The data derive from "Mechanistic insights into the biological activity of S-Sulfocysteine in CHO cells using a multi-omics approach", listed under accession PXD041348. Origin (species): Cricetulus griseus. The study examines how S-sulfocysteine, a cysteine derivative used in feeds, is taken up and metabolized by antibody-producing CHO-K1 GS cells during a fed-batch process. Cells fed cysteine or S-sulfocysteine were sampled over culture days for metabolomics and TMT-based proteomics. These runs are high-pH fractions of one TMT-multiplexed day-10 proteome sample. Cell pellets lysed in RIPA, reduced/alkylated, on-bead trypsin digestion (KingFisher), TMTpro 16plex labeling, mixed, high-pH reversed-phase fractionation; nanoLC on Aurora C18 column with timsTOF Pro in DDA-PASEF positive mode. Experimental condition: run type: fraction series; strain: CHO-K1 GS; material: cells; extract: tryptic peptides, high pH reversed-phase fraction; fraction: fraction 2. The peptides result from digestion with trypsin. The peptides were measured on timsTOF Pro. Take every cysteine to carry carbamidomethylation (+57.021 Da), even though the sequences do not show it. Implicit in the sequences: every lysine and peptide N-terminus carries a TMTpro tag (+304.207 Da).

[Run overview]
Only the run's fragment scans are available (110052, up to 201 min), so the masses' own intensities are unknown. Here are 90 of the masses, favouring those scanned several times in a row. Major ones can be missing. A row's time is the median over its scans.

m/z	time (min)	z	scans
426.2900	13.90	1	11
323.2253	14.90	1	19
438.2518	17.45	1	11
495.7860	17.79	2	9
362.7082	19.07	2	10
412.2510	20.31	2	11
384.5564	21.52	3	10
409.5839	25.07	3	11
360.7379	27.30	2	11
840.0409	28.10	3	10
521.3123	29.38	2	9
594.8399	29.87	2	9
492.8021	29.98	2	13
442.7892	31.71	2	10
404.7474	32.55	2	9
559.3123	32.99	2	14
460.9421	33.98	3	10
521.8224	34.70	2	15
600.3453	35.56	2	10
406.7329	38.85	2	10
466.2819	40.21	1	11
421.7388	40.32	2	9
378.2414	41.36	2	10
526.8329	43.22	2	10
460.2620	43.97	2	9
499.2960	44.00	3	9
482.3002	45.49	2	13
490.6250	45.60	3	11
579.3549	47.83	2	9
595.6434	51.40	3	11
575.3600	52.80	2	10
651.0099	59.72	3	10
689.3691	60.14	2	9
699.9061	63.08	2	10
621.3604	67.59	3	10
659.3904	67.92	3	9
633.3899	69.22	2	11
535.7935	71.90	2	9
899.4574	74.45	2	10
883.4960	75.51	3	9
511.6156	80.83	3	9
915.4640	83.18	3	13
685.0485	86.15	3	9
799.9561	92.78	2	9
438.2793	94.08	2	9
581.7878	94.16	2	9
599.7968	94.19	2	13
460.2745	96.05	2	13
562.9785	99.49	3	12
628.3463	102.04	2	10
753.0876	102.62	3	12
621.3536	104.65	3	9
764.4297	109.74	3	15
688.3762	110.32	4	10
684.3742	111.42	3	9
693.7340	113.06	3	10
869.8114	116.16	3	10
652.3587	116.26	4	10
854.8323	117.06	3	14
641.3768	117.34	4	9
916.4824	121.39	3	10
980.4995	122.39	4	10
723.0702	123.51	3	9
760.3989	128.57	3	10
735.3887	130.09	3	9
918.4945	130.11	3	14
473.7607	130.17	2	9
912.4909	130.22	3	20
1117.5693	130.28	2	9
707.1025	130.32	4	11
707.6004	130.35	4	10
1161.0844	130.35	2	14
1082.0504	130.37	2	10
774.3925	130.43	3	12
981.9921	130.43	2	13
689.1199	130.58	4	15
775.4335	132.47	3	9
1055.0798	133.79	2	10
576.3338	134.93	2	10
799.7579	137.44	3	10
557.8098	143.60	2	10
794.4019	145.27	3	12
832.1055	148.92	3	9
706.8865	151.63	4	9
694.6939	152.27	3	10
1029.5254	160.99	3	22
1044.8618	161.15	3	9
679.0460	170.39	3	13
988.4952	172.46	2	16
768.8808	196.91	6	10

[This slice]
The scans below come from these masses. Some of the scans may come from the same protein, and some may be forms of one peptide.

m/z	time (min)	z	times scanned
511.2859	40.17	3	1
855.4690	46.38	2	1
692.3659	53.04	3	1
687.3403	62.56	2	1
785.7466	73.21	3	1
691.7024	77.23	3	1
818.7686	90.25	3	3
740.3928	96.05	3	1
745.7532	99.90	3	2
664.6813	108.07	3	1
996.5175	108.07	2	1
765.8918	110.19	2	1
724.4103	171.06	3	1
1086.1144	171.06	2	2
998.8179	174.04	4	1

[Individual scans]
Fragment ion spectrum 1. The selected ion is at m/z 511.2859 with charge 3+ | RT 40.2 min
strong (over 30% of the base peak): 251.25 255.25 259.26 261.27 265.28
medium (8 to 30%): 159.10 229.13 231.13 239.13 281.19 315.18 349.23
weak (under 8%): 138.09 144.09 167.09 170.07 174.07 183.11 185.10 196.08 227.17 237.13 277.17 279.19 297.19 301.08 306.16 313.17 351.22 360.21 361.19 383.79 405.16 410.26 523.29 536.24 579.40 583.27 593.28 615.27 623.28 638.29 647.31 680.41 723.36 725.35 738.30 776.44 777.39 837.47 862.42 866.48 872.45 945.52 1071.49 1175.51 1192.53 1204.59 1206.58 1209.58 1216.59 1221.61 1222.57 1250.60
Annotation:
306.16: y2 +MR
536.24: y4 +TE
623.28: y5 +S
738.30: y6 +D
Candidate sequences:
* GKDSTEMR - 0.90

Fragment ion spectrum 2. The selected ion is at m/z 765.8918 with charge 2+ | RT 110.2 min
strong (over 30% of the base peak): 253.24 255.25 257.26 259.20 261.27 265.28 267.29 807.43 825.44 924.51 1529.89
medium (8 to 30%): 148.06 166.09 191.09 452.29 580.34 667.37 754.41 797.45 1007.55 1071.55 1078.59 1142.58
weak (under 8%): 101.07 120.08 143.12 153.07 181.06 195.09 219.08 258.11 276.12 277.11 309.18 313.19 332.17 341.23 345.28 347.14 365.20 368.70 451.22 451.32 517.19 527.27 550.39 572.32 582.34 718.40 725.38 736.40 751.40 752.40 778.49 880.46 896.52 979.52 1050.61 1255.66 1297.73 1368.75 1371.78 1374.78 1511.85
Annotation:
148.06: y1 +E
276.12: y2 +Q
452.29: b1 +F
580.34: b2 +Q
667.37: b3 +S
754.41: b4 +S
825.44: b5 +A
924.51: b6 +V
1071.55: b7 +M[Oxidation]
1142.58: b8 +A
1255.66: b9 +L
258.11: y2-H2O
736.40: b4-H2O
807.43: b5-H2O
1007.55: b7-CH4SO
1078.59: b8-CH4SO
896.52: a6
101.07: immonium Q
120.08: immonium F
Candidate sequences:
* FQSSAVM[Oxidation]ALQE - 0.99

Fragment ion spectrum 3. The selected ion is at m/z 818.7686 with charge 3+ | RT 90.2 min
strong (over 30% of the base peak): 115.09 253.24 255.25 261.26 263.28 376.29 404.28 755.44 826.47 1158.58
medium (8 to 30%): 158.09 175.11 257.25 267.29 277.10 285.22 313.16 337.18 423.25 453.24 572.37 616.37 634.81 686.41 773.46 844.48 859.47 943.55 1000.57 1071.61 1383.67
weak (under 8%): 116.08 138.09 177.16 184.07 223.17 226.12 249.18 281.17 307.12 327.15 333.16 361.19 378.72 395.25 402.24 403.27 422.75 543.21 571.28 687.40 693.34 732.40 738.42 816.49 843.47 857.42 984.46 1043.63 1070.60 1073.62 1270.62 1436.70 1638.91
Annotation:
402.24: y3 +VQR
616.37: y5 +TL
859.47: y7 +QD
1158.58: y10 +PSD
1383.67: y12 +PQ
404.28: b1 +V
572.37: b3 +PA
686.41: b4 +N
773.46: b5 +S
844.48: b6 +A
943.55: b7 +V
1000.57: b8 +G
1071.61: b9 +A
158.09: y1-NH3
571.28: y10-NH3++
634.81: y11-H2O++
1436.70: y13-H2O
755.44: b5-H2O
826.47: b6-H2O
376.29: a1
816.49: a6
226.12: int PQ
Candidate sequences:
* VPANSAVGAPQPSDQDTLVQR - 0.99

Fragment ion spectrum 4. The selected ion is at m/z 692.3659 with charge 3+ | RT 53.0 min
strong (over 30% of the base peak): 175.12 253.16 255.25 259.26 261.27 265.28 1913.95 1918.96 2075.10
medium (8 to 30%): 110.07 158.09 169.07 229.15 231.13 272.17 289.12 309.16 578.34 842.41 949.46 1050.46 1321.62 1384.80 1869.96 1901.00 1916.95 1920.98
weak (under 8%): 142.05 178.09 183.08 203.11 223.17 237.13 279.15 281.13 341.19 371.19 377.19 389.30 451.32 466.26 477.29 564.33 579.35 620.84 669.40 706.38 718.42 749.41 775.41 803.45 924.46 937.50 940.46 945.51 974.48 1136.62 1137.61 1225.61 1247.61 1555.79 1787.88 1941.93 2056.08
Annotation:
175.12: y1 +R
669.40: y7
620.84: y13++
842.41: y17++
706.38: b4
1787.88: b16
1901.00: b17 +L
158.09: y1-NH3
1136.62: y12-NH3
Candidate sequences:
* SEGQESPGSSRPGVAGLR - 0.90

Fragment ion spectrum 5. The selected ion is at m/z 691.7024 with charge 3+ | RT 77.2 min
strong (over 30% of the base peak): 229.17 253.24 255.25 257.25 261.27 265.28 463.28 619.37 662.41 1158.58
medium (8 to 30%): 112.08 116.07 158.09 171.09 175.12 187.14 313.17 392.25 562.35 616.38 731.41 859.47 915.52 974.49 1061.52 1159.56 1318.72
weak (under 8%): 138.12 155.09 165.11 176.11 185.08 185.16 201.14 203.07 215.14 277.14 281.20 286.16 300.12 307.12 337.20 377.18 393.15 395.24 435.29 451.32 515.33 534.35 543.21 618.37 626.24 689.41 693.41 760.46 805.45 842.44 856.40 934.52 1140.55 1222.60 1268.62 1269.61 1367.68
Relative to scan 3, the neutral mass is about 381.20 Da lighter. Shared peaks include scan 3's y5, y7 and y10. Moved by the same mass: scan 3's b6 to 463.28 (b2 here), b7 to 562.35 (b3 here), b8 to 619.37 (b4 here).
Annotation:
175.12: y1 +R
515.33: y4 +LVQ
616.38: y5 +T
731.41: y6 +D
859.47: y7 +Q
974.49: y8 +D
1061.52: y9 +S
1158.58: y10 +P
392.25: b1 +S
463.28: b2 +A
562.35: b3 +V
619.37: b4 +G
915.52: b7 +APQ
158.09: y1-NH3
842.44: y7-NH3
1268.62: y11-H2O
1269.61: y11-NH3
435.29: a2
534.35: a3
543.21: int PSDQD
Candidate sequences:
* SAVGAPQPSDQDTLVQR - 0.99

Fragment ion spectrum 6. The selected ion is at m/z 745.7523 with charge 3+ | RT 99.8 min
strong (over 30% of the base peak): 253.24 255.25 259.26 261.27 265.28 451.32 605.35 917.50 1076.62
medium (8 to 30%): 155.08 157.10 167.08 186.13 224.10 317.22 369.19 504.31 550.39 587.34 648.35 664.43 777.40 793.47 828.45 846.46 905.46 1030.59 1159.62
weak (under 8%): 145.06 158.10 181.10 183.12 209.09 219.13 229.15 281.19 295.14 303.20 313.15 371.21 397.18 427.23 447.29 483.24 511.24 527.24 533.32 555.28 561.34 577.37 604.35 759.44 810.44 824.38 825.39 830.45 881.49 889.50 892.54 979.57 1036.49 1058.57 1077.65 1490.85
Annotation:
451.32: y1 +K
550.39: y2 +V
664.43: y3 +N
793.47: y4 +E
892.54: y5 +V
979.57: y6 +S
1076.62: y7 +P
447.29: b2 +AA
504.31: b3 +G
605.35: b4 +T
759.44: b6 +PG
846.46: b7 +S
917.50: b8 +A
1030.59: b9 +L
1159.62: b10 +E
587.34: b4-H2O
828.45: b7-H2O
889.50: a8
313.15: int GTPG
527.24: int PSVEN
555.28: int PGSALE
Candidate sequences:
* AAGTPGSALEPSVENVK - 0.99

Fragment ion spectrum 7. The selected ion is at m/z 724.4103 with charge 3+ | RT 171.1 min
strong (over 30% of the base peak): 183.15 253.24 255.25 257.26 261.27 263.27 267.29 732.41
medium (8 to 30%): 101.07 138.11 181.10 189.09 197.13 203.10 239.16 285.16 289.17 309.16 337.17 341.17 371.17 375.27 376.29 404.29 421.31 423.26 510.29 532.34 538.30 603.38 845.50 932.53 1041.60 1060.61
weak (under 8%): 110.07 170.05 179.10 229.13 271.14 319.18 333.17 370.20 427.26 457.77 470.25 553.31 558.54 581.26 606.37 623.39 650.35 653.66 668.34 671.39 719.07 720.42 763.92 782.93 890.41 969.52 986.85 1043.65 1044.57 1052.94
Annotation:
404.29: b1 +V
532.34: b2 +Q
603.38: b3 +A
732.41: b4 +E
845.50: b5 +L
932.53: b6 +S
1060.61: b7 +Q
376.29: a1
Candidate sequences:
* VQAELSQPLAAGGAISELL - 0.90

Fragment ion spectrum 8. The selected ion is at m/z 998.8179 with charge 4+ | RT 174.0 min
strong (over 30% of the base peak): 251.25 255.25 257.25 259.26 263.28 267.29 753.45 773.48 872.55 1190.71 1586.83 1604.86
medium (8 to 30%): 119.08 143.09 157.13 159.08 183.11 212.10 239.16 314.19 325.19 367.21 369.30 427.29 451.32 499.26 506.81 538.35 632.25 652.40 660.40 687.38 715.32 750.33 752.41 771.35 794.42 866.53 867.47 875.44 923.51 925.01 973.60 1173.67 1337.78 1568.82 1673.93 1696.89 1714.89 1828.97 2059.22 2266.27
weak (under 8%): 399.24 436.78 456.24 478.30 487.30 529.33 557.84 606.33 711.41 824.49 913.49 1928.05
Annotation:
451.32: y1 +K
538.35: y2 +S
652.40: y3 +N
753.45: y4 +T
866.53: y5 +L
1190.71: y8 +PNL
1337.78: y9 +F
660.40: b4
773.48: b5 +I
872.55: b6 +V
973.60: b7 +T
1604.86: b13
1586.83: b13-H2O
1714.89: b14-H2O
1828.97: b15-NH3
1928.05: b16-NH3
325.19: int PNL
Candidate sequences:
* AIGNIVTGTDEQTQIVIDAGALAVFPNLLTNSK - 0.90

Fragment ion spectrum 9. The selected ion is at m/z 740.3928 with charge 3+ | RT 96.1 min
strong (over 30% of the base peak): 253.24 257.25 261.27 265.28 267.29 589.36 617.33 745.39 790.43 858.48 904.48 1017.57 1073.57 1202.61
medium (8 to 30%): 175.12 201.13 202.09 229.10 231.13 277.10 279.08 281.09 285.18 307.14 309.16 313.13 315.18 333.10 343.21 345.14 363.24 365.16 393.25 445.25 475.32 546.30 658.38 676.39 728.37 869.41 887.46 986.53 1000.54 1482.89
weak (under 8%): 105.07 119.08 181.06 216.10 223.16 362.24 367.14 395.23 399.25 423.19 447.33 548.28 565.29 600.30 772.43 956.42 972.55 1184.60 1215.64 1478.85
Annotation:
175.12: y1 +R
445.25: y4 +QAA
546.30: y5 +T
617.33: y6 +A
745.39: y7 +Q
858.48: y8 +L
986.53: y9 +Q
1073.57: y10 +S
1202.61: y11 +E
362.24: b1 +G
475.32: b2 +I
589.36: b3 +N
676.39: b4 +S
790.43: b5 +N
904.48: b6 +N
1017.57: b7 +L
600.30: y6-NH3
728.37: y7-NH3
1184.60: y11-H2O
658.38: b4-H2O
887.46: b6-NH3
1000.54: b7-NH3
447.33: a2
216.10: int SQ
Candidate sequences:
* GINSNNLESQLQATQAAR - 0.99

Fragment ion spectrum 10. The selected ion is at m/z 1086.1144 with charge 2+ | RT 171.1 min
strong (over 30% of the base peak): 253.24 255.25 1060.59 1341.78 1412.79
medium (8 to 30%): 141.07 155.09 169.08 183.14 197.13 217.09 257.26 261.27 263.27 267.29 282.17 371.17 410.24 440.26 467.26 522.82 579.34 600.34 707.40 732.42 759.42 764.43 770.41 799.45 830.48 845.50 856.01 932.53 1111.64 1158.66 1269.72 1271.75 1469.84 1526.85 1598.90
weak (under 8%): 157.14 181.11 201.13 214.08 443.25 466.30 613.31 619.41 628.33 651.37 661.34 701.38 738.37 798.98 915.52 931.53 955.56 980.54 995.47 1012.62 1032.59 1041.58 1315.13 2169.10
Same neutral mass as scan 7, at another charge and at about the same time. Shared peaks include that scan's b4, b5, b6 and b7.
Annotation:
759.42: y8
830.48: y9 +A
1111.64: y12 +PLA
732.42: b4
845.50: b5 +L
932.53: b6 +S
1060.59: b7 +Q
1341.78: b10 +PLA
1412.79: b11 +A
1469.84: b12 +G
1526.85: b13 +G
443.25: y4-H2O
915.52: b6-NH3
410.24: int QPLA
467.26: int PLAAGG
Candidate sequences:
* VQAELSQPLAAGGAISELL - 0.90

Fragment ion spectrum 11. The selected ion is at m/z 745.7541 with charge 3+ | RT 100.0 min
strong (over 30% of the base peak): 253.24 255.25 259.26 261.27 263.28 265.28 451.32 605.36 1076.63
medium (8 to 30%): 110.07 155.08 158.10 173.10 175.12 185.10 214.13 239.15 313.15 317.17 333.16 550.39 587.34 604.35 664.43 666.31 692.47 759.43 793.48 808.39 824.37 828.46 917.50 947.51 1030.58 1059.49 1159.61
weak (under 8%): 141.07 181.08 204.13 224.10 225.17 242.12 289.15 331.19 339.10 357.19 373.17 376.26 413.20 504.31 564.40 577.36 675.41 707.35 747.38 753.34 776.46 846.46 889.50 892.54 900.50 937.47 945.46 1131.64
Same precursor as scan 6 and at about the same time. Shared peaks include scan 6's b9, b10, y1, y2, y3, y4, y5 and y7.
Annotation:
451.32: y1 +K
550.39: y2 +V
664.43: y3 +N
793.48: y4 +E
892.54: y5 +V
1076.63: y7 +PS
504.31: b3 +AAG
605.36: b4 +T
759.43: b6 +PG
846.46: b7 +S
917.50: b8 +A
1030.58: b9 +L
1159.61: b10 +E
776.46: y4-NH3
587.34: b4-H2O
828.46: b7-H2O
577.36: a4
889.50: a8
1131.64: a10
313.15: int GTPG
413.20: int EPSV
Candidate sequences:
* AAGTPGSALEPSVENVK - 0.99
Probable co-eluting peptide: MDDSALQLNHTANEFAR (3+, m/z 746.37): y1 175.12, b3 666.31, y6 707.35, b4 753.34, y7 808.39, b5 824.37, b6 937.47, y9 1059.49

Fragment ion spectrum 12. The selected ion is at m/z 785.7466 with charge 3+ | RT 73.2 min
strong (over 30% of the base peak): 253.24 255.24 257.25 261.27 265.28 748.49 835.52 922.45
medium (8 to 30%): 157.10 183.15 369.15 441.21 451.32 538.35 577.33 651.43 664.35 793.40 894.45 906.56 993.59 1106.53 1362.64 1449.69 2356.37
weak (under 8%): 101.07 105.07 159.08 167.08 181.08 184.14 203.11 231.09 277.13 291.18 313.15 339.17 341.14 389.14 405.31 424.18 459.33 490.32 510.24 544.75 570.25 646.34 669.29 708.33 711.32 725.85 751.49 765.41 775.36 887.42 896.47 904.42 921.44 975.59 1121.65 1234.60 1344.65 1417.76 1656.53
Annotation:
451.32: y1 +K
538.35: y2 +S
651.43: y3 +L
748.49: y4 +P
835.52: y5 +S
906.56: y6 +A
993.59: y7 +S
1121.65: y8 +Q
577.33: b3 +ANS
664.35: b4 +S
793.40: b5 +E
922.45: b6 +E
1106.53: b8 +PS
1234.60: b9 +Q
1362.64: b10 +Q
1449.69: b11 +S
975.59: y7-H2O
646.34: b4-H2O
904.42: b6-H2O
765.41: a5
894.45: a6
313.15: int PSQ
441.21: int PSQQ
101.07: immonium Q
Candidate sequences:
* ANSSEEPSQQSASPLSK - 0.99

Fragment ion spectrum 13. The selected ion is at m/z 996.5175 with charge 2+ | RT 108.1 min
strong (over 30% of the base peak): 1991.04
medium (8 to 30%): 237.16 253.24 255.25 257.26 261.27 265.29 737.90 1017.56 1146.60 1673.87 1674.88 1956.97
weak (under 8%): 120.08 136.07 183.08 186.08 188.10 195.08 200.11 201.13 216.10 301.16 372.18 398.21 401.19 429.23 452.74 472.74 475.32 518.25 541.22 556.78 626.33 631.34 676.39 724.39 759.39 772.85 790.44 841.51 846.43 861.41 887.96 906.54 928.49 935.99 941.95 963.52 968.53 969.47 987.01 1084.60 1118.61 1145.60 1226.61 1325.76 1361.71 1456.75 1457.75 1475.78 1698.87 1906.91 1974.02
Compared with scan 9, this peptide measures about 227.14 Da lighter. The peaks in common include scan 9's b2, b4, b5 and b7. Moved by the same mass: scan 9's y8 to 631.34 (y6 here), y9 to 759.39 (y7 here), y10 to 846.43 (y8 here).
Annotation:
631.34: y6
759.39: y7 +Q
846.43: y8 +S
475.32: b2 +GI
676.39: b4 +NS
790.44: b5 +N
1017.56: b7 +NL
1146.60: b8 +E
1361.71: b10 +SQ
1673.87: b13 +LQA
372.18: y4-H2O
1456.75: b11-H2O
1457.75: b11-NH3
1118.61: a8
1674.88: b13 isotope
Candidate sequences:
* GINSNNLESQLQATQA - 0.99

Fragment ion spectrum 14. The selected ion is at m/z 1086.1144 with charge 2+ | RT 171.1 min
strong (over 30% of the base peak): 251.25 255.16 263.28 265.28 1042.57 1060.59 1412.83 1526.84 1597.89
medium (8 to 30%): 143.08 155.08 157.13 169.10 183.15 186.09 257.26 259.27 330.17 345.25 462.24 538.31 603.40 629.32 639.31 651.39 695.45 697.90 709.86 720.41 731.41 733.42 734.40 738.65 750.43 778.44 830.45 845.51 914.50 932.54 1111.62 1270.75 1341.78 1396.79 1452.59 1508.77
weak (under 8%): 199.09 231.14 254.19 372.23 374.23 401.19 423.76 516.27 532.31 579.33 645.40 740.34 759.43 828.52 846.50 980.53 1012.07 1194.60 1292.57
The same precursor as scan 10 and at about the same time. Recurring here: scan 10's b5, b6, b7, b10, b13, y8 and y12.
Annotation:
374.23: y3 +ELL
645.40: y6 +AIS
759.43: y8 +GG
1111.62: y12
845.51: b5
932.54: b6 +S
1060.59: b7 +Q
1270.75: b9 +PL
1341.78: b10 +A
1412.83: b11 +A
1526.84: b13 +GG
1597.89: b14 +A
143.08: int AA
186.09: int AGG
330.17: int ELS
Candidate sequences:
* VQAELSQPLAAGGAISELL - 0.99

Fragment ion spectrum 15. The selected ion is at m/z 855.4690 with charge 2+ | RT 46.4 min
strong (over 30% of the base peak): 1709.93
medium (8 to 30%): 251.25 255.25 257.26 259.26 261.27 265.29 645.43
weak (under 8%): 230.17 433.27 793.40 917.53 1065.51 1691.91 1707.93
Annotation:
645.43: y3 +PPK
917.53: y6 +GSQ
433.27: b1 +Q
793.40: b5
1065.51: b8 +GSQ
1709.93: precursor
Candidate sequences:
* QSSADGSQPPK - 0.90

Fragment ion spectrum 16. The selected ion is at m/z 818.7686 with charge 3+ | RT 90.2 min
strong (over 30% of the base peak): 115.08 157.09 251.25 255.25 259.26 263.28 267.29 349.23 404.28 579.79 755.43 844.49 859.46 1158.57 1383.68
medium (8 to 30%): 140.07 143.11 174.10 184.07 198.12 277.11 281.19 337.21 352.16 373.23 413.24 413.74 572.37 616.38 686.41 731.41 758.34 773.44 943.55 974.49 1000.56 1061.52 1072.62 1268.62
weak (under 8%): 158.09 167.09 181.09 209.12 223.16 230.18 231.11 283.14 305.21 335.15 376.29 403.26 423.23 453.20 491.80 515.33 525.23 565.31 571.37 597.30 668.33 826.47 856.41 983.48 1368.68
Same precursor as scan 3 and at about the same time. Recurring here: that scan's b5, b6, b7, b8, y5, y7, y10 and y12.
Annotation:
515.33: y4
616.38: y5 +T
731.41: y6 +D
859.46: y7 +Q
974.49: y8 +D
1061.52: y9 +S
1158.57: y10 +P
579.79: y10++
1383.68: y12 +PQ
404.28: b1 +V
572.37: b3 +PA
686.41: b4 +N
773.44: b5 +S
844.49: b6 +A
943.55: b7 +V
1000.56: b8 +G
158.09: y1-NH3
1268.62: y11-H2O
755.43: b5-H2O
826.47: b6-H2O
376.29: a1
283.14: int PAN
525.23: int PQPSD
305.21: cleaved tag
Candidate sequences:
* VPANSAVGAPQPSDQDTLVQR - 0.99

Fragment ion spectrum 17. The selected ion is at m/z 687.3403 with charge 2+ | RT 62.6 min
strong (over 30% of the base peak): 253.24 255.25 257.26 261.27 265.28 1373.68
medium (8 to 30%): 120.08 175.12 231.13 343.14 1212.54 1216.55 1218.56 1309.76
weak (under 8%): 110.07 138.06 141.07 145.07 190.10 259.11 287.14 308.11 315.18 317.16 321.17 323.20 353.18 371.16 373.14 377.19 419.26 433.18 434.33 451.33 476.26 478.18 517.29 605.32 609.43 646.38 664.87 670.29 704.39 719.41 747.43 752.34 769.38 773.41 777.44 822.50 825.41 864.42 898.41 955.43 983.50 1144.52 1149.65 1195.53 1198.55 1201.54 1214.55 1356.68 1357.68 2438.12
Annotation:
175.12: y1 +R
670.29: y5
769.38: y6 +V
898.41: y7 +E
955.43: y8 +G
419.26: b1 +N
605.32: b3 +GE
704.39: b4 +V
864.42: b5 +C
752.34: y6-NH3
1373.68: precursor
120.08: immonium F
Candidate sequences:
* NGEVCFSTR - 0.90

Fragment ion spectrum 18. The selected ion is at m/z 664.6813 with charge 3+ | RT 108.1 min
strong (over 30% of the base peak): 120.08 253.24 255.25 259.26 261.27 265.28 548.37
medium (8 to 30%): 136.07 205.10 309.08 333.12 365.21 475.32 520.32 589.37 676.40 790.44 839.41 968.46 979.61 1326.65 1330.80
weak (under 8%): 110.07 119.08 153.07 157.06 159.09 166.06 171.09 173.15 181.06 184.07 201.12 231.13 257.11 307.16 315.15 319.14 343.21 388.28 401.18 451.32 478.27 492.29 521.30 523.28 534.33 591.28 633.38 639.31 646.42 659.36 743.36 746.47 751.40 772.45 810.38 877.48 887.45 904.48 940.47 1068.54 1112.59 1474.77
Same neutral mass as scan 13, at another charge and at about the same time. The peaks in common include scan 13's b2, b4 and b5.
Annotation:
475.32: b2 +GI
589.37: b3 +N
676.40: b4 +S
790.44: b5 +N
904.48: b6 +N
1474.77: b11
659.36: b4-NH3
887.45: b6-NH3
Candidate sequences:
* GINSNNLESQLQATQA - 0.60

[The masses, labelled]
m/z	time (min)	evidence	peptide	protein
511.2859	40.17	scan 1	GKDSTEMR	Kpna2
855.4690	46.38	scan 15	QSSADGSQPPK	Rbbp5
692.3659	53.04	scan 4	SEGQESPGSSRPGVAGLR	Pdlim5
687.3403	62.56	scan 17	NGEVCFSTR	Ppm1b
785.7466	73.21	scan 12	ANSSEEPSQQSASPLSK	Pdlim5
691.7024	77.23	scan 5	SAVGAPQPSDQDTLVQR	Pdlim5
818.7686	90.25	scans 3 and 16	VPANSAVGAPQPSDQDTLVQR	Pdlim5
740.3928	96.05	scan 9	GINSNNLESQLQATQAAR	Kpna2
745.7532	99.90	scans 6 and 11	AAGTPGSALEPSVENVK	Ppm1b
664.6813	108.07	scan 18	GINSNNLESQLQATQA (uncertain)	Kpna2, if the peptide is right
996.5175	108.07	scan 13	GINSNNLESQLQATQA	Kpna2
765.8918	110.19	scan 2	FQSSAVM[Oxidation]ALQE	Histone H3.1 (A0A9J7FUI9)
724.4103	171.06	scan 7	VQAELSQPLAAGGAISELL	Rbbp5
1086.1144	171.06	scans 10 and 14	VQAELSQPLAAGGAISELL	Rbbp5
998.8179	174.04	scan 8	AIGNIVTGTDEQTQIVIDAGALAVFPNLLTNSK	Kpna2

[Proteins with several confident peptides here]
- Scans 1, 8, 9 and 13: 4 peptides of Importin subunit alpha (Kpna2, G3HCT1). These scans cover residues 21-28, 84-101 and 316-348 of its 529 residues. Scan 18 may belong here too.
- Scans 3, 4, 5, 12 and 16: 4 peptides of PDZ and LIM domain 5 (Pdlim5, A0A8C2N3Z8). These scans cover residues 306-340 and 383-403 of its 592 residues.
- Scans 6, 11 and 17: 2 peptides of Protein phosphatase 1B (Ppm1b, G3GV48). These scans cover residues 87-103 and 159-167 of its 479 residues.
- Scans 7, 10, 14 and 15: 2 peptides of Retinoblastoma-binding protein 5 (Rbbp5, G3HAX2). These scans cover residues 439-449 and 520-538 of its 538 residues.